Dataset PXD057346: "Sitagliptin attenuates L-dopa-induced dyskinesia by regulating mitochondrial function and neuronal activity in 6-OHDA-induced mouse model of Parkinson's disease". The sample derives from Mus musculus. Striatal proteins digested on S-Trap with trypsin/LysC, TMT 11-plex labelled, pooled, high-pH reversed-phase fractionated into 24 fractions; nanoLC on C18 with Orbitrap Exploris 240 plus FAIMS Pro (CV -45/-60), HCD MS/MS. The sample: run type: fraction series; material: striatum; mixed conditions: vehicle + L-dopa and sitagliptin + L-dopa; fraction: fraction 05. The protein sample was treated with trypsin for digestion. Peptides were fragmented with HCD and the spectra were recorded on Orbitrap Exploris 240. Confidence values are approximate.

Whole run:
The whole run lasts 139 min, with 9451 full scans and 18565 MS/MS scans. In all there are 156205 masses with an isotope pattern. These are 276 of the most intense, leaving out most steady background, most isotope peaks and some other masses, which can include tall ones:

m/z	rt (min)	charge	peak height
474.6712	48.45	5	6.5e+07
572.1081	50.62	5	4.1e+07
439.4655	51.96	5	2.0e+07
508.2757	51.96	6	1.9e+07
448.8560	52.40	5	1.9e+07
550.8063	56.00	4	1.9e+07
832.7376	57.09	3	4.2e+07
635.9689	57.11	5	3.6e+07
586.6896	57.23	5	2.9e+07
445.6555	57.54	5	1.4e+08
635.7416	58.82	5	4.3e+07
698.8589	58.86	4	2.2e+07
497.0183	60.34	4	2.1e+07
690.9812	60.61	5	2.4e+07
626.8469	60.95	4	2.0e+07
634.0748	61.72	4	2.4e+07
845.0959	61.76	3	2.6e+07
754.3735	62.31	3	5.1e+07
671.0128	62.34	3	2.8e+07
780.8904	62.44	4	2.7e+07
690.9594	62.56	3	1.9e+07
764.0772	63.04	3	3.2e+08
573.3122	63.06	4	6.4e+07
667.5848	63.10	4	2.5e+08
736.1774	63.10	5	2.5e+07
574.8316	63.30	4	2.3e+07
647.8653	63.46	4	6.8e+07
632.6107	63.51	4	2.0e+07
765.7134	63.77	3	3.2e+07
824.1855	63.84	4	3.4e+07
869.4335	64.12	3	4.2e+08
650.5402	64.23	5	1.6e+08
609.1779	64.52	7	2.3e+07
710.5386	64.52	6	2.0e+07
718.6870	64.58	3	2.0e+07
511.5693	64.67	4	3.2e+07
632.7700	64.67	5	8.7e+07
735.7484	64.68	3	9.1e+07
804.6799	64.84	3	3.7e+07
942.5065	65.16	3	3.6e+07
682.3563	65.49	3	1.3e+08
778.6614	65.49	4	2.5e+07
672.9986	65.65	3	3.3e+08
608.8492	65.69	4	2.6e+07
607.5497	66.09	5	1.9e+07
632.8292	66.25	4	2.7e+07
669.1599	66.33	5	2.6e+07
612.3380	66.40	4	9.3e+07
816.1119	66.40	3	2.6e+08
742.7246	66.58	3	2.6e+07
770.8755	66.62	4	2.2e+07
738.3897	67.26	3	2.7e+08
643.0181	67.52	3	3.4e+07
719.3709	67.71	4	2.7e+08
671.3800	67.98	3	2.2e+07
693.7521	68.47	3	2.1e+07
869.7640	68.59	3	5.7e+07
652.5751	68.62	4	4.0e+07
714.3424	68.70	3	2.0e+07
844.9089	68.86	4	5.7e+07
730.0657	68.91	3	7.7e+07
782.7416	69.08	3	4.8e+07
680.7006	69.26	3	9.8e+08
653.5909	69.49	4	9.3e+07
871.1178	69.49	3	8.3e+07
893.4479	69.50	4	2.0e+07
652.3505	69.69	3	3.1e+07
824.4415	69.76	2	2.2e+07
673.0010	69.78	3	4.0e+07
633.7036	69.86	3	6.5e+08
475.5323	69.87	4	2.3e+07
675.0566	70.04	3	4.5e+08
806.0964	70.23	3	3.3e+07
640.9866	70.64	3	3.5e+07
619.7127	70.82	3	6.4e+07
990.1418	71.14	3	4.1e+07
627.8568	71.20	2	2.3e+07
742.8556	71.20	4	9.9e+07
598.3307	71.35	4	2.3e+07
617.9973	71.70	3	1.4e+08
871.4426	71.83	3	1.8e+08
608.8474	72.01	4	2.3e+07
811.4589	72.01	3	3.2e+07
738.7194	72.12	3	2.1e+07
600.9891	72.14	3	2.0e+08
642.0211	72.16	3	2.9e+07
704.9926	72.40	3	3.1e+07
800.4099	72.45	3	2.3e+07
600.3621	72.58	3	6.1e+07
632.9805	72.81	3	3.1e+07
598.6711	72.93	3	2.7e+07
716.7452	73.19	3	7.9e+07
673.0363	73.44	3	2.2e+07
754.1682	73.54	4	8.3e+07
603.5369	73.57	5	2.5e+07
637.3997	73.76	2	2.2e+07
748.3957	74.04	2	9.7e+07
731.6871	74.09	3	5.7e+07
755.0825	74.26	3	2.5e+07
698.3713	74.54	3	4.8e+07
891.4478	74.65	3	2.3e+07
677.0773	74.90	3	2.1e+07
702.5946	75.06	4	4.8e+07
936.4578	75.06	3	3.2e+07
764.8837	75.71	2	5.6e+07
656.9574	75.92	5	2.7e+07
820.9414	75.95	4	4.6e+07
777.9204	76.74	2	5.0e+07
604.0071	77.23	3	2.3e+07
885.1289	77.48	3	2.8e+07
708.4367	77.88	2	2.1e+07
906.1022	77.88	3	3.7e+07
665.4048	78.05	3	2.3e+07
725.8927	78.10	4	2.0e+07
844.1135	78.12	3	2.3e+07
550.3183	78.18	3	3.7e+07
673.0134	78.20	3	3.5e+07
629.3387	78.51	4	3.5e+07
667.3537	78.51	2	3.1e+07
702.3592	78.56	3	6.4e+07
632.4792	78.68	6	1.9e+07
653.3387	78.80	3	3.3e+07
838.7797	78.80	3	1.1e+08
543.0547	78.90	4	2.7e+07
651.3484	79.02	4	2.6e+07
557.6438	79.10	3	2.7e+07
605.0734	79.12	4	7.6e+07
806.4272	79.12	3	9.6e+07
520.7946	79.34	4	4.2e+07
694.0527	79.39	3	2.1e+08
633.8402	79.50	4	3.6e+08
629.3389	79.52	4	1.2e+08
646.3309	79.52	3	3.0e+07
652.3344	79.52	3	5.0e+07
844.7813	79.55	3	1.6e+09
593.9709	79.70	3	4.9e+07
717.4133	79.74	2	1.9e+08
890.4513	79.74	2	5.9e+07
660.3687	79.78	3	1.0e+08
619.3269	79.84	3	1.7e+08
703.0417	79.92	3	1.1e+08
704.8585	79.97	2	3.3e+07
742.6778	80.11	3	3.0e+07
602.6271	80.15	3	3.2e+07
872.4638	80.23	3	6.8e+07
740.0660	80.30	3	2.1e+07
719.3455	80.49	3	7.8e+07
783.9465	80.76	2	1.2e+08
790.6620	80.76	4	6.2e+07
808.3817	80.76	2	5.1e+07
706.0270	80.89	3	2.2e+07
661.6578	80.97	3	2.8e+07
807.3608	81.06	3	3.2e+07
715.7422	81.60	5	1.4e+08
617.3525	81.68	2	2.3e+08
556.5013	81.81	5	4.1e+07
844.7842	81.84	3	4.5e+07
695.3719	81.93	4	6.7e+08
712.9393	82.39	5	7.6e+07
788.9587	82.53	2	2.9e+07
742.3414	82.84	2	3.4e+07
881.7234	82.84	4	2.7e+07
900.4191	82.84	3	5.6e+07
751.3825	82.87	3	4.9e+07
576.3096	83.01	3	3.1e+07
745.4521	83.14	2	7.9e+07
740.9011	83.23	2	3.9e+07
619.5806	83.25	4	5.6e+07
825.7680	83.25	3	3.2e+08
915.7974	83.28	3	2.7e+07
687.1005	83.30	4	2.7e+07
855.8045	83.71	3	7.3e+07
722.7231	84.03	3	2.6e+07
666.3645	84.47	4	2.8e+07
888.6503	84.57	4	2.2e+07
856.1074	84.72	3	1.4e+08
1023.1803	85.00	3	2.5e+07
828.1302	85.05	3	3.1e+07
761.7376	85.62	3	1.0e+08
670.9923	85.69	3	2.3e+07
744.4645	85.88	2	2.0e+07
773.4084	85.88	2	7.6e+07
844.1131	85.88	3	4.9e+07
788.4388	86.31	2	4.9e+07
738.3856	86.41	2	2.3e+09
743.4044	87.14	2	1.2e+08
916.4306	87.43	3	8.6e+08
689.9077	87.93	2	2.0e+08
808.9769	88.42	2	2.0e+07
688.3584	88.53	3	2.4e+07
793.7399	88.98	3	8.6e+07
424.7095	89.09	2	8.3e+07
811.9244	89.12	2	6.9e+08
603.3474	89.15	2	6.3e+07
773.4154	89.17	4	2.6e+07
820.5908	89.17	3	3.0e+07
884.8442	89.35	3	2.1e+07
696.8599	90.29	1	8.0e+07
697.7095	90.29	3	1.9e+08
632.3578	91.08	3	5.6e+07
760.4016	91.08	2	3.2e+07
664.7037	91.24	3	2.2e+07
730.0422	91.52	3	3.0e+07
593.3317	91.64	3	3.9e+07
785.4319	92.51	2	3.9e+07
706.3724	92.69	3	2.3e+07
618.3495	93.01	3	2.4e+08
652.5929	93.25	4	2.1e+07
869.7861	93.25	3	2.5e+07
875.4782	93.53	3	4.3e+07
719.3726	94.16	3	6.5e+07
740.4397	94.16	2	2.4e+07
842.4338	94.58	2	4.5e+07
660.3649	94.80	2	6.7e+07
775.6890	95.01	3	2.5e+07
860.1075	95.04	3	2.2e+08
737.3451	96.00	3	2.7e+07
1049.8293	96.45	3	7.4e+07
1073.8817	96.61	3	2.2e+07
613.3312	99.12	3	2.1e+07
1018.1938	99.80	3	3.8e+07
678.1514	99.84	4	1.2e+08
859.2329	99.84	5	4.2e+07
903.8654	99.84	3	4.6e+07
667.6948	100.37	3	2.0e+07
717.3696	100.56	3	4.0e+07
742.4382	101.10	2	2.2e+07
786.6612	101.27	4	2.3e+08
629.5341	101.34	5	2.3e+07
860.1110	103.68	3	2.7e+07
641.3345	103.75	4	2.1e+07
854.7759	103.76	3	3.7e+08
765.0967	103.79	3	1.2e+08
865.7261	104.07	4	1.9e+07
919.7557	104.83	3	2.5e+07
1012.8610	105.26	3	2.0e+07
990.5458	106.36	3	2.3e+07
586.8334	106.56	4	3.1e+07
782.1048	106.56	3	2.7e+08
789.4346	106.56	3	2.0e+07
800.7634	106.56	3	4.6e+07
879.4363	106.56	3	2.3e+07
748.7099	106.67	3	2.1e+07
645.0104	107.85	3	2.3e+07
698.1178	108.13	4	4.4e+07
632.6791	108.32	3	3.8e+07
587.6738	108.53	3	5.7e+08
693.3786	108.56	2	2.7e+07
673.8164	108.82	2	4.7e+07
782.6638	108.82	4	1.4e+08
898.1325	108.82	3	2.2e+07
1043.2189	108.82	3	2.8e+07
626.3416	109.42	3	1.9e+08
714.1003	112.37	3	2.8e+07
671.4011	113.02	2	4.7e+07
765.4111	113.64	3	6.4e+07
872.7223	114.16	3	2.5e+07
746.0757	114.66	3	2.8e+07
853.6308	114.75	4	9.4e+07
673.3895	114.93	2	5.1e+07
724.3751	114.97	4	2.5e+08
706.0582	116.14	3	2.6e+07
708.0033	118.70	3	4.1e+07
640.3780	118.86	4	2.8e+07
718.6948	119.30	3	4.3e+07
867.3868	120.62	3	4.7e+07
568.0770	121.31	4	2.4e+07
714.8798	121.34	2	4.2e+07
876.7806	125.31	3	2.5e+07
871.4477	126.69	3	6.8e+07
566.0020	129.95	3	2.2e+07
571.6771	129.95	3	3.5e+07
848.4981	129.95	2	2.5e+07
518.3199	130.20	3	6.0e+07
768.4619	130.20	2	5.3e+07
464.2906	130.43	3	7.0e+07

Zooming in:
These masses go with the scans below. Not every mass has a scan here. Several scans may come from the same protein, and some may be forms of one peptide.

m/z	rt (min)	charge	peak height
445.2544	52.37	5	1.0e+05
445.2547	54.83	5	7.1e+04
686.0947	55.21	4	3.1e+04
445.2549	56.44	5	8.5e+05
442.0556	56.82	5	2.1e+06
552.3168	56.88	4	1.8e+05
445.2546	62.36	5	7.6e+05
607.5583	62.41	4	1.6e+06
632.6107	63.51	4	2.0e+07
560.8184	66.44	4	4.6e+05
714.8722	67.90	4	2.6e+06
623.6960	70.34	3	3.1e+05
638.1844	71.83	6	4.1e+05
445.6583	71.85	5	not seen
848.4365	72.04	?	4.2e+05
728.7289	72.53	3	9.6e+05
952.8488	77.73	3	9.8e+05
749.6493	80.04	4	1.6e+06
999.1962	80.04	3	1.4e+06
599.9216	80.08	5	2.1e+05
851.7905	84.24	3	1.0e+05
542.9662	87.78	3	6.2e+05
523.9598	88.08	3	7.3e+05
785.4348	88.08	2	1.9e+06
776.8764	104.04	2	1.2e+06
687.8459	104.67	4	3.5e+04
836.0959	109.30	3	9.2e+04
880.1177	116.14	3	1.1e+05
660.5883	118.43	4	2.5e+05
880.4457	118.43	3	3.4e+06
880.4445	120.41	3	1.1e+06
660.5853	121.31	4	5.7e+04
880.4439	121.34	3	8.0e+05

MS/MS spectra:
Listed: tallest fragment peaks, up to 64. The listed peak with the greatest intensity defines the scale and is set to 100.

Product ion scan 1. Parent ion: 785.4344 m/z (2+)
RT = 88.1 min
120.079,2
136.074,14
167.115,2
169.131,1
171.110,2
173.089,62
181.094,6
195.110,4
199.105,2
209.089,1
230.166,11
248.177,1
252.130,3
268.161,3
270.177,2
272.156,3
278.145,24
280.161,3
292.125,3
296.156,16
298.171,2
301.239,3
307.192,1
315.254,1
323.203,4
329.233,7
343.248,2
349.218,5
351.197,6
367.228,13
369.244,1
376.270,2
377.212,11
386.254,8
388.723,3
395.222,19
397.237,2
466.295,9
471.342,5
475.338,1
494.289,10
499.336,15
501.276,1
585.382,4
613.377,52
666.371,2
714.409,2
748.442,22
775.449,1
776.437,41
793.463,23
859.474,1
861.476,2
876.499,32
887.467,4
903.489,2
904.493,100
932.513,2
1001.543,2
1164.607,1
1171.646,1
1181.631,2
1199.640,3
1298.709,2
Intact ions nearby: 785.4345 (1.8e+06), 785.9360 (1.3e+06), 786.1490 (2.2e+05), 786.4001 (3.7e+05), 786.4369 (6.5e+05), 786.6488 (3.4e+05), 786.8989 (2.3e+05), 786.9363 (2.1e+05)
Fragment ions: Y immonium (136.074), int PP-CO (167.115), int GI (171.110), y2 (173.089), int PT-H2O (181.094), int PP (195.110), int PT (199.105), cleaved tag (230.166), y3 (272.156), int PPT-H2O (278.145), int PTV-H2O (280.161), int YQ (292.125), int PPT (296.156), int PTV (298.171), a1 (301.239), b1 (329.233), b2 (386.254), int PPTV (395.222), int PTVV (397.237), a3 (471.342), int PPTVV (494.289), b3 (499.336), a4 (585.382), b4 (613.377), y7 (666.371), a5 (748.442), b5 (776.437), a6 (876.499), b6-NH3 (887.467), b6 (904.493), b7 (1001.543), a9 (1171.646), b9-H2O (1181.631), b9 (1199.640), b10 (1298.709)
Best match: [TMT6plex]-VGINYQPPTVVPG
Estimated confidence: 99%
Protein: Tubulin alpha-1A chain (Tuba1a, P68369) (or a close relative)

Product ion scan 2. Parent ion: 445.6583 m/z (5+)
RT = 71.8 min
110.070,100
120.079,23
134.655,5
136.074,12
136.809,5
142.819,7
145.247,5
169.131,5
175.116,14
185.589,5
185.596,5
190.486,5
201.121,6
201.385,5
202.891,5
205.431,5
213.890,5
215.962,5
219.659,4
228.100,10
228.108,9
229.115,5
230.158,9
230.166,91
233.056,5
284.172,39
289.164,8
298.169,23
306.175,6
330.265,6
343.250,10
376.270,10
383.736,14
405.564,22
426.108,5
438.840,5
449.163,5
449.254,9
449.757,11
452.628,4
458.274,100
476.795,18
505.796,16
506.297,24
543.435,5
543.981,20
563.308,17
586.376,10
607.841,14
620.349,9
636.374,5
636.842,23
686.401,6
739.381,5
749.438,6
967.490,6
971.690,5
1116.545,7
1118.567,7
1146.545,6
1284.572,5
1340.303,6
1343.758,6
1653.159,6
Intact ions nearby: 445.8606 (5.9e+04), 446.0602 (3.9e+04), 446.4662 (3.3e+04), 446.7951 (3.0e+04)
Fragment ions: H immonium (110.070), F immonium (120.079), Y immonium (136.074), y1 (175.116), int DL-CO (201.121), int DL (229.115), cleaved tag (230.166), b3-H2O^2 (289.164), b3^2 (298.169), b1 (343.250), y4^2 (383.736), b6^3 (405.564), y5^2 (449.254), b2 (458.274), b4^2 (476.795), y6^2 (505.796), y9^3 (543.981), y7^2 (563.308), y3-NH3 (586.376), b6^2 (607.841), int K[TMT6plex]FD (620.349), y8^2 (636.842), y4-NH3 (749.438)
Best match: [TMT6plex]-LDHK[TMT6plex]FDLMYAK[TMT6plex]R
Estimated confidence: 99%
Protein: Tubulin alpha-1A chain (Tuba1a, P68369) (or a close relative)

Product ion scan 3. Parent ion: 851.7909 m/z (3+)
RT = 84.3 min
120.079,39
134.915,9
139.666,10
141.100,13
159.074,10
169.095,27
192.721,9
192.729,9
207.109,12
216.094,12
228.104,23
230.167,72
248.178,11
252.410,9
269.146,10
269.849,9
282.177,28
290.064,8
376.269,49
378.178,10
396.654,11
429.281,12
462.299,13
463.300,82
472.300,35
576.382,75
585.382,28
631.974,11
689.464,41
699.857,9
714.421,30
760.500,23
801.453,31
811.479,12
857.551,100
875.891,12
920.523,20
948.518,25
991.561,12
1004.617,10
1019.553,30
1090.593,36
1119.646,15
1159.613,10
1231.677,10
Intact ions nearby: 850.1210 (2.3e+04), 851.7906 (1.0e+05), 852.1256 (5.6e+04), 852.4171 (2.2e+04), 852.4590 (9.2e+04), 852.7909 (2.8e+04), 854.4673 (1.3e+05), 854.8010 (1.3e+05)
Fragment ions: F immonium (120.079), int PA-CO (141.100), int AS (159.074), int PA (169.095), int SQ (216.094), cleaved tag (230.167), int PAL (282.177), y1 (376.269), y6^2 (429.281), y2 (463.300), b2 (472.300), y3 (576.382), b3 (585.382), y4 (689.464), b4 (714.421), y5 (760.500), b5 (801.453), y6 (857.551), a6 (920.523), b6 (948.518), a7 (991.561), y7 (1004.617), b7 (1019.553), b8 (1090.593), y8 (1119.646), b9-H2O (1159.613)
Best match: NK[TMT6plex]IESFAASQEDFPALLSK[TMT6plex]
Estimated confidence: 99%
Protein: FHF complex subunit HOOK-interacting protein 1B (Fhip1b, Q3U2I3)

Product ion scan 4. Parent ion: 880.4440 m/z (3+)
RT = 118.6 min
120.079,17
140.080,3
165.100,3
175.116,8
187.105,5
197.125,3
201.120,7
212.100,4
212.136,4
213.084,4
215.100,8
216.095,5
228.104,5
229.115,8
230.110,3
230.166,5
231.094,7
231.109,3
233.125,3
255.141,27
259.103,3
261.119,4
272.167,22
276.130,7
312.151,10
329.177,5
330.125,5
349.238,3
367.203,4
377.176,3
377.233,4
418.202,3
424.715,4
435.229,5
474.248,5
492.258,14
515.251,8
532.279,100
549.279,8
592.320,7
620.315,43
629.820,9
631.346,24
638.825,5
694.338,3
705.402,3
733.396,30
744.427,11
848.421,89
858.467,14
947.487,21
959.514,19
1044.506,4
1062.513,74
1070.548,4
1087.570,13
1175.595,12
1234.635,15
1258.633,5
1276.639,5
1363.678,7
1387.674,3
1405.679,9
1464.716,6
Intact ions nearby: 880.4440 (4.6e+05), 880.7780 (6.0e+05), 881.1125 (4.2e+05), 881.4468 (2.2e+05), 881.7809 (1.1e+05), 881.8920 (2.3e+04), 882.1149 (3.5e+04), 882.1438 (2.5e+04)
Fragment ions: F immonium (120.079), y1 (175.116), int N[Deamidated]V-CO (187.105), int VP (197.125), int LN[Deamidated]-CO (201.120), int QT-H2O (212.100), int TE-H2O (213.084), int N[Deamidated]V (215.100), int TN (216.095), int LN[Deamidated] (229.115), int QT (230.110), cleaved tag (230.166), int TE (231.094), int PY-CO (233.125), y2-NH3 (255.141), int PY (261.119), y2 (272.167), int FQ (276.130), int TNL (329.177), int N[Deamidated]VD (330.125), a1 (349.238), int FQT (377.176), b1 (377.233), y3-NH3 (418.202), y3 (435.229), b2-H2O (474.248), b2 (492.258), y4-NH3 (515.251), y4 (532.279), b3 (549.279), a4 (592.320), b4 (620.315), y5 (631.346), a5 (705.402), b5 (733.396), y6 (744.427), b6 (848.421), y7 (858.467), b7 (947.487), y8 (959.514), b8-H2O (1044.506), b8 (1062.513), y9-NH3 (1070.548), y9 (1087.570), b9 (1175.595), y10 (1234.635), b10-H2O (1258.633), b10 (1276.639), y11 (1363.678), b11-H2O (1387.674), b11 (1405.679), y12 (1464.716)
Best match: [TMT6plex]-FDGALN[Deamidated]VDLTEFQTNLVPYPR
Estimated confidence: 99%
Protein: Tubulin alpha-1A chain (Tuba1a, P68369) (or a close relative)

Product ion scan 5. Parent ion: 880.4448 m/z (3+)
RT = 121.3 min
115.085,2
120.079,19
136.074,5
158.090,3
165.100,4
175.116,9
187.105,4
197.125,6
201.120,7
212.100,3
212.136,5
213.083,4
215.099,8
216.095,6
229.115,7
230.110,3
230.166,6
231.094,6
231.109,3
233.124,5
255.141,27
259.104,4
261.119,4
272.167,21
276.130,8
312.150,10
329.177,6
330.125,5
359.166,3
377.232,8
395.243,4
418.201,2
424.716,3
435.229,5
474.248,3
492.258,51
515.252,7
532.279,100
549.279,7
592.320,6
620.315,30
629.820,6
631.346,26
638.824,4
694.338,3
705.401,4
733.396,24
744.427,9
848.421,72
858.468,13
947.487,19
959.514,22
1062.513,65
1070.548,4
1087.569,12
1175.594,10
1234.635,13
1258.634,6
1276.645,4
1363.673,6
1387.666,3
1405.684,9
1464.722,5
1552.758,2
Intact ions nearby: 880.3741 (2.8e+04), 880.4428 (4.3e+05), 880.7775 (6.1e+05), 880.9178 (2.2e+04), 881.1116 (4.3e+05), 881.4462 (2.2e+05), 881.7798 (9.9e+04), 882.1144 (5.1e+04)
The same precursor as scan 4, but 3 min later. Shared peaks include scan 4's y5, y6, y7, y8, y9, y10, y11 and y12.
Fragment ions: F immonium (120.079), Y immonium (136.074), y1-NH3 (158.090), y1 (175.116), int N[Deamidated]V-CO (187.105), int VP (197.125), int LN[Deamidated]-CO (201.120), int QT-H2O (212.100), int TE-H2O (213.083), int N[Deamidated]V (215.099), int TN (216.095), int LN[Deamidated] (229.115), int QT (230.110), cleaved tag (230.166), int TE (231.094), int PY-CO (233.124), y2-NH3 (255.141), int PY (261.119), y2 (272.167), int FQ (276.130), int TNL (329.177), int N[Deamidated]VD (330.125), b1 (377.232), y3-NH3 (418.201), y3 (435.229), b2-H2O (474.248), b2 (492.258), y4-NH3 (515.252), y4 (532.279), b3 (549.279), a4 (592.320), b4 (620.315), y5 (631.346), a5 (705.401), b5 (733.396), y6 (744.427), b6 (848.421), y7 (858.468), b7 (947.487), y8 (959.514), b8 (1062.513), y9-NH3 (1070.548), y9 (1087.569), b9 (1175.594), y10 (1234.635), b10-H2O (1258.634), b10 (1276.645), y11 (1363.673), b11-H2O (1387.666), b11 (1405.684), y12 (1464.722), b12 (1552.758)
Best match: [TMT6plex]-FDGALN[Deamidated]VDLTEFQTNLVPYPR
Estimated confidence: 99%
Protein: Tubulin alpha-1A chain (Tuba1a, P68369) (or a close relative)

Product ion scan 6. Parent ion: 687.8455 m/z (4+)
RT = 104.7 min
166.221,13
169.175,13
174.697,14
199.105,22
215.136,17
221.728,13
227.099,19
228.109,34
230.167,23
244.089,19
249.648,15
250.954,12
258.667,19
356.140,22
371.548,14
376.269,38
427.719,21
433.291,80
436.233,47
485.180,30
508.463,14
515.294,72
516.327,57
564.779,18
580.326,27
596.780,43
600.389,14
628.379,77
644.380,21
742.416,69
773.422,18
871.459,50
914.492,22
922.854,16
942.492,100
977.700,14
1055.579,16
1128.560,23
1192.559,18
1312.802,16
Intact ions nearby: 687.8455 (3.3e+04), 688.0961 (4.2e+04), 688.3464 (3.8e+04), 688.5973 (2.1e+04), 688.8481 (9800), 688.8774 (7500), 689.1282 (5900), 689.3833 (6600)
Fragment ions: int TP (199.105), int LT (215.136), int PE (227.099), cleaved tag (230.167), int NE (244.089), int PEE (356.140), y1 (376.269), y2 (433.291), int PEEE (485.180), b3 (515.294), y3-CH4SO (516.327), y8-CH4SO^2 (564.779), y3 (580.326), y8^2 (596.780), b4 (628.379), y4-CH4SO (644.380), b5 (742.416), y5-CH4SO (773.422), b6 (871.459), b7 (942.492), b8 (1055.579), y8-CH4SO (1128.560), y8 (1192.559)
Best match: [TMT6plex]-N[Deamidated]GLLNEALELTGTPEEEQM[Oxidation]GK[TMT6plex]
Estimated confidence: 95%
Protein: A-type voltage-gated potassium channel KCND3 (Kcnd3, Q9Z0V1)

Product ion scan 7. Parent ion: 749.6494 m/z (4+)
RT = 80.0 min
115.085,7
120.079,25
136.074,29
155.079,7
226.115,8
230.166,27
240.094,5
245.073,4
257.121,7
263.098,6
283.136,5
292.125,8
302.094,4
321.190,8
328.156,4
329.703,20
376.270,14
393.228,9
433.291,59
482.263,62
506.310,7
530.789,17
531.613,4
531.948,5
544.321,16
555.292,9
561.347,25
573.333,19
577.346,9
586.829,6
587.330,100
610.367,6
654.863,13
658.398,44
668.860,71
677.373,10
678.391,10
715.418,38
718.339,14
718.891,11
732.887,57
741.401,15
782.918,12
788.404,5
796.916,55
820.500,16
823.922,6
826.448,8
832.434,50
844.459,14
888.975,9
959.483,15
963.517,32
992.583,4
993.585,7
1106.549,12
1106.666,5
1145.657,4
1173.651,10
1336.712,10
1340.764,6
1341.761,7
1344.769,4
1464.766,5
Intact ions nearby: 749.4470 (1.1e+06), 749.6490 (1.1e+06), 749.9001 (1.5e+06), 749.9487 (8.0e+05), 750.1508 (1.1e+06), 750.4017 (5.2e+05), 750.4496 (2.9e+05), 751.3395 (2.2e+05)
Fragment ions: F immonium (120.079), Y immonium (136.074), int GP (155.079), int PQ (226.115), cleaved tag (230.166), int DE (245.073), int QQ (257.121), int FD (263.098), int GPQ (283.136), int YQ (292.125), int DEG (302.094), y4-NH3^2 (321.190), int QQA (328.156), y4^2 (329.703), y1 (376.270), y2 (433.291), b4^2 (482.263), b5^2 (530.789), y3-NH3 (544.321), y3 (561.347), b6^2 (587.330), y4 (658.398), b7^2 (668.860), y5 (715.418), b8^2 (732.887), b9-NH3^2 (788.404), b9^2 (796.916), a3 (820.500), b10-NH3^2 (823.922), y6-H2O (826.448), b10^2 (832.434), y6 (844.459), b11^2 (888.975), y7 (959.483), b4 (963.517), y8 (1106.549), a6 (1145.657), b6 (1173.651), b7 (1336.712), b8 (1464.766)
Best match: [TMT6plex]-K[TMT6plex]TC[Carbamidomethyl]DPLYQQALLFDEGPQGK[TMT6plex]
Estimated confidence: 99%
Protein: Regulating synaptic membrane exocytosis protein 3 (Rims3, Q80U57)

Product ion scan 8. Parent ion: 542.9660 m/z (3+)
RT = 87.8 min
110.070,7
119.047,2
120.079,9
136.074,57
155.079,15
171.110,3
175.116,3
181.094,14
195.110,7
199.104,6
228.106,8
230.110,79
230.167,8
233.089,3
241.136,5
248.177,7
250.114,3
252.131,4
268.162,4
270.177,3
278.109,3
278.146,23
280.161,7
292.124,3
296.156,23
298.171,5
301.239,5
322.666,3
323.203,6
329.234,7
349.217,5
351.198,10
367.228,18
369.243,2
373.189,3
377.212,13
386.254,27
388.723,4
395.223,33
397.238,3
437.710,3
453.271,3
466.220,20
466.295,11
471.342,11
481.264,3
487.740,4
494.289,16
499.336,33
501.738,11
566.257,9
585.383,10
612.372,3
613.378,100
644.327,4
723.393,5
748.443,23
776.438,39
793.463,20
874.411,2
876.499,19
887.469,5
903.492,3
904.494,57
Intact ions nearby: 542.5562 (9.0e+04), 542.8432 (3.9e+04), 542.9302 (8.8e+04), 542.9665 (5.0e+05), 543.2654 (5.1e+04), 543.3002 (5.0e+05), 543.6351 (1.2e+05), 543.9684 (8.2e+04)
Compared with scan 1, this peptide measures about 57.02 Da heavier. The peaks in common include scan 1's b1, b2, b3, b4, b5 and b6. Shifted by that mass: that scan's y2 to 230.110 (y3 here), y7 to 723.393 (y8 here).
Fragment ions: Y immonium (136.074), int PG (155.079), int GI (171.110), int PT-H2O (181.094), int PP (195.110), int PT (199.104), y3 (230.110), cleaved tag (230.167), int NY-CO (250.114), int NY (278.109), int PPT-H2O (278.146), int PTV-H2O (280.161), int YQ (292.124), int PPT (296.156), int PTV (298.171), a1 (301.239), b1 (329.234), b2 (386.254), int PPTV (395.223), int PTVV (397.238), a3 (471.342), int PPTVV (494.289), b3 (499.336), a4 (585.383), b4 (613.378), y8 (723.393), a5 (748.443), b5 (776.438), a6 (876.499), b6-NH3 (887.469), b6 (904.494)
Best match: [TMT6plex]-VGINYQPPTVVPGG
Estimated confidence: 99%
Protein: Tubulin alpha-1A chain (Tuba1a, P68369) (or a close relative)

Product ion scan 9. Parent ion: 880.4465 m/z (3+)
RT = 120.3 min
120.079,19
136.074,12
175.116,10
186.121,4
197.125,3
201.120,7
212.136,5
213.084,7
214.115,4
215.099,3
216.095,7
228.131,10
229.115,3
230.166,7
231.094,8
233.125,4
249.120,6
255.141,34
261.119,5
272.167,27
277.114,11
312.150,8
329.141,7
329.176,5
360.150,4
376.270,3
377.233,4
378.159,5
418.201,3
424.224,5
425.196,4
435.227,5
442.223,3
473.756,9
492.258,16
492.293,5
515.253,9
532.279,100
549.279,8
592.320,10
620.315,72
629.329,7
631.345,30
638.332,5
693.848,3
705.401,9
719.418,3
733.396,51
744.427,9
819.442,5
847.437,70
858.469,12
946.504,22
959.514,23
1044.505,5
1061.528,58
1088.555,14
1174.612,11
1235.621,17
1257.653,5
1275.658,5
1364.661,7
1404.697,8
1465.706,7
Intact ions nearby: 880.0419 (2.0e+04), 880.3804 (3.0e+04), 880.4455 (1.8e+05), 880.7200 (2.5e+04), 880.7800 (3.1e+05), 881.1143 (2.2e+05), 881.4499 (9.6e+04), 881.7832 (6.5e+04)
Same precursor as scan 5. A modification may sit on another residue here, which would move the fragments between the two sites. Shared peaks include that scan's y1, y2, y3, y4, y5, y6, y7 and y8.
Fragment ions: F immonium (120.079), Y immonium (136.074), y1 (175.116), int NV-CO (186.121), int VP (197.125), int DL-CO (201.120), int TE-H2O (213.084), int NV (214.115), int VD (215.099), int TN (216.095), int LN (228.131), int DL (229.115), cleaved tag (230.166), int TE (231.094), int PY-CO (233.125), int EF-CO (249.120), y2-NH3 (255.141), int PY (261.119), y2 (272.167), int EF (277.114), int NVD (329.141), int TNL (329.176), int TEF-H2O (360.150), b1 (377.233), int TEF (378.159), y3-NH3 (418.201), y3 (435.227), int LNVD (442.223), b2 (492.258), y4-NH3 (515.253), y4 (532.279), b3 (549.279), a4 (592.320), b4 (620.315), y5 (631.345), a5 (705.401), b5 (733.396), y6 (744.427), a6 (819.442), b6 (847.437), y7 (858.469), b7 (946.504), y8 (959.514), b8-NH3 (1044.505), b8 (1061.528), y9 (1088.555), b9 (1174.612), y10 (1235.621), b10-H2O (1257.653), b10 (1275.658), y11 (1364.661), b11 (1404.697), y12 (1465.706)
Best match: [TMT6plex]-FDGALNVDLTEFQ[Deamidated]TNLVPYPR
Estimated confidence: 99%
Protein: Tubulin alpha-1A chain (Tuba1a, P68369) (or a close relative)

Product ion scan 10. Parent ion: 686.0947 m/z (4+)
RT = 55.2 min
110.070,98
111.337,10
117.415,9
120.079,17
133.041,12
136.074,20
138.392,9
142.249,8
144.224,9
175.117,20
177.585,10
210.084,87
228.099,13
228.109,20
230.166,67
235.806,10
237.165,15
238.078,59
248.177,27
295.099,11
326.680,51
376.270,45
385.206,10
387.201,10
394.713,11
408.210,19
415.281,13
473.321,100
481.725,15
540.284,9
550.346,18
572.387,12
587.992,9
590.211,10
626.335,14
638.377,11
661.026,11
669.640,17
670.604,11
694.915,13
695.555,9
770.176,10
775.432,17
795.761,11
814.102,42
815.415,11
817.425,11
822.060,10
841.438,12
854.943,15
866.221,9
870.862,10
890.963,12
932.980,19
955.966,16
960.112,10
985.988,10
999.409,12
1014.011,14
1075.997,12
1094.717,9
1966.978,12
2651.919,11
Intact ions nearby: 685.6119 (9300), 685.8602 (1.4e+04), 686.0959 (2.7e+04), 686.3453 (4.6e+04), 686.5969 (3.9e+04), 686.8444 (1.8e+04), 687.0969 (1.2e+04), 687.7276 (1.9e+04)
Fragment ions: H immonium (110.070), C(cam) immonium (133.041), Y immonium (136.074), cleaved tag (230.166), y2^2 (237.165), b3^2 (326.680), y1 (376.270), int C[Carbamidomethyl]LL (387.201), b4^2 (408.210), y2 (473.321), b5^2 (481.725), y3 (572.387), y9^2 (638.377), y10^2 (694.915), b4 (815.415), y12^2 (854.943)
Best match: [TMT6plex]-HGK[Succinyl]YM[Oxidation]AC[Carbamidomethyl]C[Carbamidomethyl]LLYRGDVVPK[TMT6plex]
Estimated confidence: 85%
Protein: Tubulin alpha-1A chain (Tuba1a, P68369) (or a close relative)

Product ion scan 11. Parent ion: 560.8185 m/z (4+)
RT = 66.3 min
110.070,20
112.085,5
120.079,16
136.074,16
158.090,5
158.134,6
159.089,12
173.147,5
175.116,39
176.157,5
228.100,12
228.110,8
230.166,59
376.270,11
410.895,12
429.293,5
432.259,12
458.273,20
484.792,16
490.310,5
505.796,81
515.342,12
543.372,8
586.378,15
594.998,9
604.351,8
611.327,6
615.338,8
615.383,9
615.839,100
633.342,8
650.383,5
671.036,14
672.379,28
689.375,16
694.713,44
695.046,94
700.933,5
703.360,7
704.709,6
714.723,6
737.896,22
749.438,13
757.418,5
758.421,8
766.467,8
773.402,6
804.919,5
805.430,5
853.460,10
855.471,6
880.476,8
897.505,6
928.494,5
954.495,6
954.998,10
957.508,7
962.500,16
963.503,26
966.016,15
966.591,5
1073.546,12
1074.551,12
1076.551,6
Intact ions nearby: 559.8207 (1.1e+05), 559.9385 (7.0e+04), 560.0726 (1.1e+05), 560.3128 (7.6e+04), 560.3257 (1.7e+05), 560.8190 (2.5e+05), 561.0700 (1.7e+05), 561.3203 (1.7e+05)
Compared with scan 2, this peptide measures about 15.99 Da heavier. The peaks in common include that scan's b2, y1 and y6^2. Moved by the same mass, divided by the ion's charge: scan 2's b4^2 to 484.792, b6^2 to 615.839, b6^3 to 410.895.
Fragment ions: H immonium (110.070), R-NH3 immonium (112.085), F immonium (120.079), Y immonium (136.074), y1-NH3 (158.090), y1 (175.116), cleaved tag (230.166), b6^3 (410.895), int AK[TMT6plex] (429.293), b2 (458.273), b4^2 (484.792), y6^2 (505.796), y2-NH3 (515.342), y3-NH3 (586.378), y10^3 (594.998), b3 (611.327), b6^2 (615.839), y11^3 (633.342), b7^2 (672.379), b8^2 (737.896), y4-NH3 (749.438), y4 (766.467), int DH[Oxidation]K[TMT6plex]F (773.402), y5-NH3 (880.476), y5 (897.505)
Best match: [TMT6plex]-LDH[Oxidation]K[TMT6plex]FDLMYAK[TMT6plex]R
Estimated confidence: 90%
Protein: Tubulin alpha-1A chain (Tuba1a, P68369) (or a close relative)

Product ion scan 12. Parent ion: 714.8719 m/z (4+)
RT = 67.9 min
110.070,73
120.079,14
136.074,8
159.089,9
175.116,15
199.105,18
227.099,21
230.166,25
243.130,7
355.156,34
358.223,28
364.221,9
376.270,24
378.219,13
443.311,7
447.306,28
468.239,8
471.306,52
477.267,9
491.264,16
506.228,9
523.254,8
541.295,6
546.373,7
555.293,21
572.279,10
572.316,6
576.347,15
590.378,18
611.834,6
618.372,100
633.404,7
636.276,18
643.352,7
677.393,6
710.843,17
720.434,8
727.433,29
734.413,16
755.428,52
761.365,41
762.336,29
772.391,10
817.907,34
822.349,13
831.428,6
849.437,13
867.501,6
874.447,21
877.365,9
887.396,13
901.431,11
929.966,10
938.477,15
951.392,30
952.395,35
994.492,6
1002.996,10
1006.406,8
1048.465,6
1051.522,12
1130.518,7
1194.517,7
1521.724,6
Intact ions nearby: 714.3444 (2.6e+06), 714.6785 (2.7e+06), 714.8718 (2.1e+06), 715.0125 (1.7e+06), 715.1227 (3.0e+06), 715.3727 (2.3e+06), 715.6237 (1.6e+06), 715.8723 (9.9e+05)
Fragment ions: H immonium (110.070), F immonium (120.079), Y immonium (136.074), y1 (175.116), int PE-CO (199.105), int PE (227.099), cleaved tag (230.166), int PEQ (355.156), b1 (358.223), b4^2 (378.219), a2 (443.311), int PEQL (468.239), b2 (471.306), b6^2 (491.264), y4-NH3 (506.228), y4 (523.254), b7^2 (555.293), a3 (590.378), b8^2 (611.834), b3 (618.372), y11^2 (710.843), a4 (727.433), b4 (755.428), y12^2 (761.365), y7 (762.336), y13^2 (817.907), y14^2 (874.447), y8 (877.365), y15-NH3^2 (929.966), y15^2 (938.477), y16-NH3^2 (994.492), y16^2 (1002.996), y9 (1006.406), y17^2 (1051.522), y12 (1521.724)
Best match: [TMT6plex]-QLFHPEQLITGK[TMT6plex]EDAAN[Ammonia-loss]NYAR
Estimated confidence: 65%
Not ruled out: [TMT6plex]-QLFHPEQLITGK[TMT6plex]EDAANN[Ammonia-loss]YAR (10%)
Same sequence; the site is what is uncertain.
Protein: Tubulin alpha-1A chain (Tuba1a, P68369) (or a close relative), if the peptide is right

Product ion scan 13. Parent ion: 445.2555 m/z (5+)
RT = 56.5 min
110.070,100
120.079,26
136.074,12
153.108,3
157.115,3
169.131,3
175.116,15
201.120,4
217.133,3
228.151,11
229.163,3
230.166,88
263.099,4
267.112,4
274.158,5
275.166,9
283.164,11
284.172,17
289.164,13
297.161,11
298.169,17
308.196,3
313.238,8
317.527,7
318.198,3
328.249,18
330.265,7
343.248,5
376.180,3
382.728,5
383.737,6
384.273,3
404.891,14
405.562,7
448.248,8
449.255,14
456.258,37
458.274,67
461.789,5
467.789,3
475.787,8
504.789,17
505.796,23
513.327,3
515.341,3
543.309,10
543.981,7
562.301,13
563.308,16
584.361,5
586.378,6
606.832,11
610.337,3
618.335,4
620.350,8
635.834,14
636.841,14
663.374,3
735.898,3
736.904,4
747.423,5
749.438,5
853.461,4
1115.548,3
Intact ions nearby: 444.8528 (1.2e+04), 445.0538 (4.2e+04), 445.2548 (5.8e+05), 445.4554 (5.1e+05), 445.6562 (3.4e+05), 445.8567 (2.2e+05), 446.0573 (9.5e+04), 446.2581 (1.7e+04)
Fragment ions: none
Best match: not identified

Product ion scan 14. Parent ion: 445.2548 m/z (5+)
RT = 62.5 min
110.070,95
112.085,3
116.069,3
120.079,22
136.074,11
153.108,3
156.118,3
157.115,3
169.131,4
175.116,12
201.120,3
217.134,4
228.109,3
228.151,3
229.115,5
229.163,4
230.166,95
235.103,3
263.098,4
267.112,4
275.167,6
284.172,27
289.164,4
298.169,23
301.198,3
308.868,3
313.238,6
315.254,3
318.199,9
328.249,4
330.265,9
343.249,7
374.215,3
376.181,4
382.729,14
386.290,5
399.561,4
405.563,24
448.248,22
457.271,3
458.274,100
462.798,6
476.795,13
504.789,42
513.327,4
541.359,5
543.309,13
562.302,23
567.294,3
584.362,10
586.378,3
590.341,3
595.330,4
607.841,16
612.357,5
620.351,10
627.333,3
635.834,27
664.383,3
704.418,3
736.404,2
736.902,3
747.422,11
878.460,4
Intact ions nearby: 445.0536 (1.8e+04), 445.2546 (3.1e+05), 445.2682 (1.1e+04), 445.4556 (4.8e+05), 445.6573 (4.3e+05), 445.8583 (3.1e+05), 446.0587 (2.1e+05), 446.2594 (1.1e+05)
Fragment ions: none
Best match: none found

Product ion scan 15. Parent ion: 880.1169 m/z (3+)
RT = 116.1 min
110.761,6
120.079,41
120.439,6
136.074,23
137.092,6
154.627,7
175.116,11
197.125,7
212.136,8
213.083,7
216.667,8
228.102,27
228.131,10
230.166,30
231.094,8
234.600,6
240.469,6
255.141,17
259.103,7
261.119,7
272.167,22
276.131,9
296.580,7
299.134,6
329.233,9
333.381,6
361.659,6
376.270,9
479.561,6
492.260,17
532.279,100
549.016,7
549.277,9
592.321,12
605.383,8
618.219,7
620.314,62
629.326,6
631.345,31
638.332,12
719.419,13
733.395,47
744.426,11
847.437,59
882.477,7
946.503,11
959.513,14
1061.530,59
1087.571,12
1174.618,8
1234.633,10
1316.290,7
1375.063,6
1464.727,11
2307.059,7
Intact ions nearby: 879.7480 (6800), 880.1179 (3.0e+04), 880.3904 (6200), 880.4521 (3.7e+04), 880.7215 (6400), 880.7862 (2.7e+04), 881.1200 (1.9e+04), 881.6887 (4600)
Relative to scan 4, this peptide measures about 0.98 Da lighter. The peaks in common include scan 4's y2, y4, y5, y6, y8, y9, y10 and y12. Moved by the same mass: scan 4's b6 to 847.437, b7 to 946.503, b8 to 1061.530, b9 to 1174.618.
Fragment ions: F immonium (120.079), Y immonium (136.074), y1 (175.116), int VP (197.125), int TE-H2O (213.083), int LN (228.131), cleaved tag (230.166), int TE (231.094), y2-NH3 (255.141), int PY (261.119), y2 (272.167), int FQ (276.131), b2 (492.260), y4 (532.279), b3 (549.277), a4 (592.321), b4 (620.314), y5 (631.345), b5 (733.395), y6 (744.426), b6 (847.437), b7 (946.503), y8 (959.513), b8 (1061.530), y9 (1087.571), b9 (1174.618), y10 (1234.633), y12 (1464.727)
Best match: [TMT6plex]-FDGALNVDLTEFQTNLVPYPR
Estimated confidence: 99%
Protein: Tubulin alpha-1A chain (Tuba1a, P68369) (or a close relative)

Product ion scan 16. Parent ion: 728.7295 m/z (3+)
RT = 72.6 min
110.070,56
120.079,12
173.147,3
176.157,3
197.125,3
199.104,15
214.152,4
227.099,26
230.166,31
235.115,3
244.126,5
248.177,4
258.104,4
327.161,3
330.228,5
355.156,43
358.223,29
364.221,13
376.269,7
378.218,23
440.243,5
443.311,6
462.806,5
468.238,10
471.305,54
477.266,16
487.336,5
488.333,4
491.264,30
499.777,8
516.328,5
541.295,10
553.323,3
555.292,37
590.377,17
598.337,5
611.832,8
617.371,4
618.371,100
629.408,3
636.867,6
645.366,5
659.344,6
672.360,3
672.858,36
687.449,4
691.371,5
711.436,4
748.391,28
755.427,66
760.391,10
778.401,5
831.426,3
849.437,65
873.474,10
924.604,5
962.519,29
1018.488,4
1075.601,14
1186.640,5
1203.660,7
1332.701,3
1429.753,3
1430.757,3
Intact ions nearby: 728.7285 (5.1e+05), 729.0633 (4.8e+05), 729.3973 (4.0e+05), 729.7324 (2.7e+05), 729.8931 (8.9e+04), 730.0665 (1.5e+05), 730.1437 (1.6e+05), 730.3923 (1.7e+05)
Fragment ions: H immonium (110.070), F immonium (120.079), int PE-CO (199.104), int PE (227.099), cleaved tag (230.166), int HP (235.115), int EQ (258.104), a1 (330.228), int PEQ (355.156), b1 (358.223), b4^2 (378.218), a2 (443.311), int PEQL (468.238), b2 (471.305), b6^2 (491.264), int TGK[TMT6plex] (516.328), b7^2 (555.292), a3 (590.377), b8^2 (611.832), b3 (618.371), int ITGK[TMT6plex] (629.408), int TGK[TMT6plex]E (645.366), int GK[TMT6plex]ED (659.344), y4 (691.371), y5 (748.391), b4 (755.427), y6-H2O (831.426), y6 (849.437), y7 (962.519), y8 (1075.601), y9-NH3 (1186.640), y9 (1203.660), y10 (1332.701), y11 (1429.753), y11 M+1 (1430.757)
Best match: [TMT6plex]-QLFHPEQLITGK[TMT6plex]EDA
Estimated confidence: 99%
Protein: Tubulin alpha-1A chain (Tuba1a, P68369) (or a close relative)

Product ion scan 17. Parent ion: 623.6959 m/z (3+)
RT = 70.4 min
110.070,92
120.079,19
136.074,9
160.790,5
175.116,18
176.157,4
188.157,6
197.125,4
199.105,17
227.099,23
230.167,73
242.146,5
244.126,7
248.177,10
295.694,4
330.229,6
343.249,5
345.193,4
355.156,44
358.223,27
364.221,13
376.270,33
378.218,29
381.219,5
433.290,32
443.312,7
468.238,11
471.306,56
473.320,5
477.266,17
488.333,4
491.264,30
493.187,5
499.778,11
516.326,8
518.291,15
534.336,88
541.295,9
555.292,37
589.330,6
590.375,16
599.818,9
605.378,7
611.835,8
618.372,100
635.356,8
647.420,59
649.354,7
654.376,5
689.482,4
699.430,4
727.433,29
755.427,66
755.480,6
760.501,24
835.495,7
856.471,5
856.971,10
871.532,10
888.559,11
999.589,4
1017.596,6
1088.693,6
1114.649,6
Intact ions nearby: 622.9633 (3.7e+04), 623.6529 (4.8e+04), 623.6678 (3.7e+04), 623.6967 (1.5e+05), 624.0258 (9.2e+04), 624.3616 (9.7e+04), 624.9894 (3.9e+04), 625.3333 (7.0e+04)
Compared with scan 16, the neutral mass is about 315.10 Da lighter. Recurring here: that scan's b1, b2, b3, b4, b4^2, b6^2, b7^2 and b8^2. Shifted by that mass: that scan's y4 to 376.270 (y1 here), y5 to 433.290 (y2 here), y6 to 534.336 (y3 here), y7 to 647.420 (y4 here), y8 to 760.501 (y5 here).
Fragment ions: H immonium (110.070), F immonium (120.079), int PE-CO (199.105), int PE (227.099), cleaved tag (230.167), int QL (242.146), a1 (330.229), int PEQ (355.156), b1 (358.223), y1 (376.270), b4^2 (378.218), y2 (433.290), a2 (443.312), int PEQL (468.238), b2 (471.306), b6^2 (491.264), y3-H2O (516.326), y3 (534.336), b7^2 (555.292), a3 (590.375), b8^2 (611.835), b3 (618.372), y4 (647.420), a4 (727.433), b4 (755.427), y5 (760.501), y6-NH3 (871.532), y6 (888.559), y7-H2O (999.589), y7 (1017.596), y8 (1114.649)
Best match: [TMT6plex]-QLFHPEQLITGK[TMT6plex]
Estimated confidence: 99%
Protein: Tubulin alpha-1A chain (Tuba1a, P68369) (or a close relative)

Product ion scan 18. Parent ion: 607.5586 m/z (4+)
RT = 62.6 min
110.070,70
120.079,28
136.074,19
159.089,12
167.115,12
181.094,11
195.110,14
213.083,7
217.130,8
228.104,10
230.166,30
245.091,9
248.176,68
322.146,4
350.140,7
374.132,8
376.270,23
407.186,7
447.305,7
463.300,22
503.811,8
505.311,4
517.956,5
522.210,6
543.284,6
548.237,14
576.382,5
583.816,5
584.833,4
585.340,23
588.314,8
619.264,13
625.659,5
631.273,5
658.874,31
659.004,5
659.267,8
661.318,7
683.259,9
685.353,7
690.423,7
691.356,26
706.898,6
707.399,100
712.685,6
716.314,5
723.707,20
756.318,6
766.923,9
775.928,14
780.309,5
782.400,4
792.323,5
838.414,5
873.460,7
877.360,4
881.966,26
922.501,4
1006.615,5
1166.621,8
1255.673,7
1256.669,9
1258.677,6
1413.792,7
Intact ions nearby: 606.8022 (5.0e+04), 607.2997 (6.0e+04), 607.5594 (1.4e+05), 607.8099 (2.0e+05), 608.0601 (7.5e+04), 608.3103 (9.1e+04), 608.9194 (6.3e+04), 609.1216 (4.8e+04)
Fragment ions: F immonium (120.079), Y immonium (136.074), W immonium (159.089), y1 (376.270), y2 (447.305), b5^2 (583.816), b5 (1166.621)
Best match: [TMT6plex]-K[TMT6plex]DYWDYFC[Carbamidomethyl]AC[Carbamidomethyl]LAK[TMT6plex]
Estimated confidence: 30%
Protein: FYVE and coiled-coil domain-containing protein 1 (Fyco1, Q8VDC1), if the peptide is right

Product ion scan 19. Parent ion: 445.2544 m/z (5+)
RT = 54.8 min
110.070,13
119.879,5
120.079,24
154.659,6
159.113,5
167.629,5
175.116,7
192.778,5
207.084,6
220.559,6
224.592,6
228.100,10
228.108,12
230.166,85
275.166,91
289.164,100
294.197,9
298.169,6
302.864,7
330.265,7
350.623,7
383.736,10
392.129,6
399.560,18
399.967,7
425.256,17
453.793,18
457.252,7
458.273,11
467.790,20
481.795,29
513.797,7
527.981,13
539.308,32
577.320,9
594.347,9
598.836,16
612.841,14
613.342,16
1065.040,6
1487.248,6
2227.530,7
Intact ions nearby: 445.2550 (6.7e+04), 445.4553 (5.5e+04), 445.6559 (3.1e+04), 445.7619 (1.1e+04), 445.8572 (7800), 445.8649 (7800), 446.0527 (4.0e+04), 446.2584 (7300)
Fragment ions: none
Best match: unknown

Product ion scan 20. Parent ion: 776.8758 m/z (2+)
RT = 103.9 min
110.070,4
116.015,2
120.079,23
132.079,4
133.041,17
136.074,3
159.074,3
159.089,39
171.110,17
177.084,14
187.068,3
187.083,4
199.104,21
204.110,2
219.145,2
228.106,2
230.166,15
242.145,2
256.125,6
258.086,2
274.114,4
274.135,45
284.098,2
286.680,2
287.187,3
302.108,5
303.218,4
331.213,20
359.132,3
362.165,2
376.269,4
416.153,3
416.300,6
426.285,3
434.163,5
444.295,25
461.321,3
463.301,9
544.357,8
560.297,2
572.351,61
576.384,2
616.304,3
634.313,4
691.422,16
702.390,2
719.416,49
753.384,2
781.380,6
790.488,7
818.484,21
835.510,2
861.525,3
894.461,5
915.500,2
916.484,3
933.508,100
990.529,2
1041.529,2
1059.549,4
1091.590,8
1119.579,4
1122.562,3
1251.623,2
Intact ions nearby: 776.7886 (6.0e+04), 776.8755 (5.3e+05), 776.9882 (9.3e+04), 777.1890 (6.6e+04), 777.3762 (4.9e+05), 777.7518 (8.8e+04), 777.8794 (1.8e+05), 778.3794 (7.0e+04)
Fragment ions: F immonium (120.079), C(cam) immonium (133.041), y2-H2O (159.074), W immonium (159.089), int PT-CO (171.110), y2 (177.084), int PT (199.104), cleaved tag (230.166), int IQ (242.145), y3-H2O (256.125), int C[Carbamidomethyl]P (258.086), int DW-CO (274.114), y3 (274.135), int DW (302.108), a1 (303.218), b1 (331.213), int C[Carbamidomethyl]PT (359.132), int FVD (362.165), y4-H2O (416.153), a2 (416.300), b2-H2O (426.285), y4 (434.163), b2 (444.295), a3 (544.357), b3 (572.351), a4 (691.422), b4-NH3 (702.390), b4 (719.416), a5 (790.488), b5 (818.484), b6-H2O (915.500), b6-NH3 (916.484), b6 (933.508), a7 (1091.590), b7 (1119.579)
Best match: [TMT6plex]-TIQFVDWC[Carbamidomethyl]PTG
Estimated confidence: 99%
Protein: Tubulin alpha-1A chain (Tuba1a, P68369) (or a close relative)

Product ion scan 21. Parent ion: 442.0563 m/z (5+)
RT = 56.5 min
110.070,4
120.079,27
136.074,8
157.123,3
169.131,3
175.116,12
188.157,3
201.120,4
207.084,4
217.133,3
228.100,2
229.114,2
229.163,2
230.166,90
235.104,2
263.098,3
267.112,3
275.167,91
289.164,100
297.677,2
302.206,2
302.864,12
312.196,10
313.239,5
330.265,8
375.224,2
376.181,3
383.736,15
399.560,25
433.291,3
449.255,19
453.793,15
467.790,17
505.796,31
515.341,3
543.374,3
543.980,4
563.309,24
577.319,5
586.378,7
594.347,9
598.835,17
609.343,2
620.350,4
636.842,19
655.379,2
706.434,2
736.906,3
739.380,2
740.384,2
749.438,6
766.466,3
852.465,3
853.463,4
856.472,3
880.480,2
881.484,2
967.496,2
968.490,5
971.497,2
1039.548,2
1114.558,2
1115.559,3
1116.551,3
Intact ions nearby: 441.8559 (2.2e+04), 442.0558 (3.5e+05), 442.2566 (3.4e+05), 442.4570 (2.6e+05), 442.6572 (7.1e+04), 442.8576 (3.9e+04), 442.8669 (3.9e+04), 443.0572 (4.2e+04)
Against scan 2, this peptide measures about 18.01 Da lighter. The peaks in common include that scan's y1, y4^2, y5^2, y6^2, y7^2, y8^2 and y9^3. Shifted by that mass, divided by the ion's charge: that scan's b3^2 to 289.164, b4^2 to 467.790, b6^2 to 598.835, b6^3 to 399.560.
Fragment ions: H immonium (110.070), F immonium (120.079), Y immonium (136.074), y1 (175.116), int DL-CO (201.120), int DL (229.114), cleaved tag (230.166), int YA (235.104), int FD (263.098), b3^2 (289.164), y3^2 (302.206), b4^3 (312.196), y4-NH3^2 (375.224), int FDL (376.181), y4^2 (383.736), b6^3 (399.560), y5^2 (449.255), b4^2 (467.790), y6^2 (505.796), y2-NH3 (515.341), y9^3 (543.980), y7^2 (563.309), b3 (577.319), y3-NH3 (586.378), b6^2 (598.835), int K[TMT6plex]FD (620.350), y8^2 (636.842), b7^2 (655.379), y4-NH3 (749.438), y4 (766.466), y5-NH3 (880.480), y5-NH3 M+1 (881.484)
Best match: [TMT6plex]-LD[Dehydrated]HK[TMT6plex]FDLMYAK[TMT6plex]R
Estimated confidence: 85%
Protein: Tubulin alpha-1A chain (Tuba1a, P68369) (or a close relative)

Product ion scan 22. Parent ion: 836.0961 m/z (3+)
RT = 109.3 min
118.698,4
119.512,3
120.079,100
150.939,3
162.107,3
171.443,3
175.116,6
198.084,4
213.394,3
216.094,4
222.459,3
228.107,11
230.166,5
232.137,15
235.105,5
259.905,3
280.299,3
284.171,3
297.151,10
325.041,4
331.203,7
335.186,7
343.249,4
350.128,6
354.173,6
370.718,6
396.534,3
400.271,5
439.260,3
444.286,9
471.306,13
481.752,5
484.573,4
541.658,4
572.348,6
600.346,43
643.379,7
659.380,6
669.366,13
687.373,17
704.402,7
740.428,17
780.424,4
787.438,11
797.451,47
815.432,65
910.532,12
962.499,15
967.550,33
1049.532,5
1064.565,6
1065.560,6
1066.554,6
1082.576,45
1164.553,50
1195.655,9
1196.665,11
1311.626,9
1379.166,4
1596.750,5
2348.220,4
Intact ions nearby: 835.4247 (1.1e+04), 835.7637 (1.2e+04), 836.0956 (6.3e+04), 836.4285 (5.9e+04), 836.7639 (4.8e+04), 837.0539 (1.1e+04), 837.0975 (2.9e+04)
Fragment ions: F immonium (120.079), y1 (175.116), int SQ-H2O (198.084), int SQ (216.094), cleaved tag (230.166), y2 (232.137), int FS (235.105), int PAQ (297.151), y3 (331.203), b1 (343.249), int FSD (350.128), int GPAQ (354.173), y7^2 (370.718), b2 (400.271), y4 (444.286), b3 (471.306), y5 (572.348), b4 (600.346), y6 (643.379), a5 (659.380), b5-H2O (669.366), b5 (687.373), y7 (740.428), y8-NH3 (780.424), a6 (787.438), y8 (797.451), b6 (815.432), y9 (910.532), b7 (962.499), y10 (967.550), b8 (1049.532), y11-H2O (1064.565), y11-NH3 (1065.560), y11 (1082.576), b9 (1164.553), y12 (1195.655), y12 M+1 (1196.665), b10 (1311.626), b13 (1596.750)
Best match: [TMT6plex]-LGAESQFSDFLDGLGPAQIVGR
Estimated confidence: 99%
Protein: Regulating synaptic membrane exocytosis protein 3 (Rims3, Q80U57)

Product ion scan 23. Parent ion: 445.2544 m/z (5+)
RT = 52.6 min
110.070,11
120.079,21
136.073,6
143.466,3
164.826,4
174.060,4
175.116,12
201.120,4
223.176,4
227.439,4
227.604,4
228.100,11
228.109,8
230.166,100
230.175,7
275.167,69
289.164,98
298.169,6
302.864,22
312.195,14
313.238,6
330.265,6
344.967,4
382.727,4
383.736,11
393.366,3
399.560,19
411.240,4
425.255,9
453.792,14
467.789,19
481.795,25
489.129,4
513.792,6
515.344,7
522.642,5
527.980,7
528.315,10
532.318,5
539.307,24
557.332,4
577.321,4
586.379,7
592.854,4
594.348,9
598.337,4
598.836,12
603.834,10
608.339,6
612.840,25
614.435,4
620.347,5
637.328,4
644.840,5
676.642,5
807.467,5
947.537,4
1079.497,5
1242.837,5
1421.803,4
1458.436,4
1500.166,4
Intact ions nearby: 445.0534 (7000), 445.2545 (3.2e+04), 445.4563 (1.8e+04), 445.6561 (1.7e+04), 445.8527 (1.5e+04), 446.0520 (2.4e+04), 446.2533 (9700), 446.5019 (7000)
Fragment ions: H immonium (110.070), F immonium (120.079), Y immonium (136.073), y1 (175.116), cleaved tag (230.166), b3^2 (289.164), b4^3 (312.195), y4^2 (383.736), b6^3 (399.560), b4^2 (467.789), y6-CH4SO^2 (481.795), y6^2 (513.792), y2-NH3 (515.344), b5-H2O^2 (532.318), b3 (577.321), y3-NH3 (586.379), b6^2 (598.836), y8-CH4SO^2 (612.840), int K[TMT6plex]FD (620.347), y8^2 (644.840)
Best match: [TMT6plex]-LD[Dehydrated]HK[TMT6plex]FDLM[Oxidation]YAK[TMT6plex]R
Estimated confidence: 25%
Protein: Tubulin alpha-1A chain (Tuba1a, P68369) (or a close relative), if the peptide is right

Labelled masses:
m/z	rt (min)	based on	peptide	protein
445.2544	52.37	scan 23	[TMT6plex]-LD[Dehydrated]HK[TMT6plex]FDLM[Oxidation]YAK[TMT6plex]R (only a guess)	Tuba1a (or a close relative), if the peptide is right
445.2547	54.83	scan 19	no label	-
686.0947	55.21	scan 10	[TMT6plex]-HGK[Succinyl]YM[Oxidation]AC[Carbamidomethyl]C[Carbamidomethyl]LLYRGDVVPK[TMT6plex]	Tuba1a (or a close relative)
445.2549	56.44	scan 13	no label	-
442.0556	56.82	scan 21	[TMT6plex]-LD[Dehydrated]HK[TMT6plex]FDLMYAK[TMT6plex]R	Tuba1a (or a close relative)
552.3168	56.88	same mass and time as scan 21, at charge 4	[TMT6plex]-LD[Dehydrated]HK[TMT6plex]FDLMYAK[TMT6plex]R	Tuba1a (or a close relative)
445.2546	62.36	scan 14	no label	-
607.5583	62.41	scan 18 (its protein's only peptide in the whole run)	[TMT6plex]-K[TMT6plex]DYWDYFC[Carbamidomethyl]AC[Carbamidomethyl]LAK[TMT6plex] (only a guess)	Fyco1, if the peptide is right (rests on one peptide)
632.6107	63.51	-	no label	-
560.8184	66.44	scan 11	[TMT6plex]-LDH[Oxidation]K[TMT6plex]FDLMYAK[TMT6plex]R	Tuba1a (or a close relative)
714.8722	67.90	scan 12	[TMT6plex]-QLFHPEQLITGK[TMT6plex]EDAAN[Ammonia-loss]NYAR (uncertain)	Tuba1a (or a close relative), if the peptide is right
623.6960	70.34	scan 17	[TMT6plex]-QLFHPEQLITGK[TMT6plex]	Tuba1a (or a close relative)
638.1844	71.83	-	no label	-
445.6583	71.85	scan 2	[TMT6plex]-LDHK[TMT6plex]FDLMYAK[TMT6plex]R	Tuba1a (or a close relative)
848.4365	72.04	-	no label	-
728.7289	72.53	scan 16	[TMT6plex]-QLFHPEQLITGK[TMT6plex]EDA	Tuba1a (or a close relative)
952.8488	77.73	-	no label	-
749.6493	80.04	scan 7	[TMT6plex]-K[TMT6plex]TC[Carbamidomethyl]DPLYQQALLFDEGPQGK[TMT6plex]	Rims3
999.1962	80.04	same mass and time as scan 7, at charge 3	[TMT6plex]-K[TMT6plex]TC[Carbamidomethyl]DPLYQQALLFDEGPQGK[TMT6plex]	Rims3
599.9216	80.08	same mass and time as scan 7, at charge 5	[TMT6plex]-K[TMT6plex]TC[Carbamidomethyl]DPLYQQALLFDEGPQGK[TMT6plex]	Rims3
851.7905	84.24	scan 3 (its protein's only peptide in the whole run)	NK[TMT6plex]IESFAASQEDFPALLSK[TMT6plex]	Fhip1b (rests on one peptide)
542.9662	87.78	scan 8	[TMT6plex]-VGINYQPPTVVPGG	Tuba1a (or a close relative)
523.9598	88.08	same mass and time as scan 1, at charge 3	[TMT6plex]-VGINYQPPTVVPG	Tuba1a (or a close relative)
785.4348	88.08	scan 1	[TMT6plex]-VGINYQPPTVVPG	Tuba1a (or a close relative)
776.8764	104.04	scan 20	[TMT6plex]-TIQFVDWC[Carbamidomethyl]PTG	Tuba1a (or a close relative)
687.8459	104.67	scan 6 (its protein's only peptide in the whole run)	[TMT6plex]-N[Deamidated]GLLNEALELTGTPEEEQM[Oxidation]GK[TMT6plex]	Kcnd3 (rests on one peptide)
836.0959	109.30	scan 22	[TMT6plex]-LGAESQFSDFLDGLGPAQIVGR	Rims3
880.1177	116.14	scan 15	[TMT6plex]-FDGALNVDLTEFQTNLVPYPR	Tuba1a (or a close relative)
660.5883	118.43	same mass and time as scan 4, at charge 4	[TMT6plex]-FDGALN[Deamidated]VDLTEFQTNLVPYPR	Tuba1a (or a close relative)
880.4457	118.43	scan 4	[TMT6plex]-FDGALN[Deamidated]VDLTEFQTNLVPYPR	Tuba1a (or a close relative)
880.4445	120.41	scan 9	[TMT6plex]-FDGALNVDLTEFQ[Deamidated]TNLVPYPR	Tuba1a (or a close relative)
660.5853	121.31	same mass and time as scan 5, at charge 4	[TMT6plex]-FDGALN[Deamidated]VDLTEFQTNLVPYPR	Tuba1a (or a close relative)
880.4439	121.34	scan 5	[TMT6plex]-FDGALN[Deamidated]VDLTEFQTNLVPYPR	Tuba1a (or a close relative)

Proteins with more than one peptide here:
- Scans 1, 2, 4, 5, 8, 9, 10, 11, 15, 16, 17, 20 and 21: 8 peptides of Tubulin alpha-1A chain (Tuba1a, P68369). These scans cover residues 85-99, 244-264, 309-326, 340-350, 353-366 and 391-402 of its 451 residues. Each could also come from a close relative. Scans 12 and 23 may belong here too.
- Scans 7 and 22: 2 peptides of Regulating synaptic membrane exocytosis protein 3 (Rims3, Q80U57). These scans cover residues 127-148 and 215-234 of its 307 residues.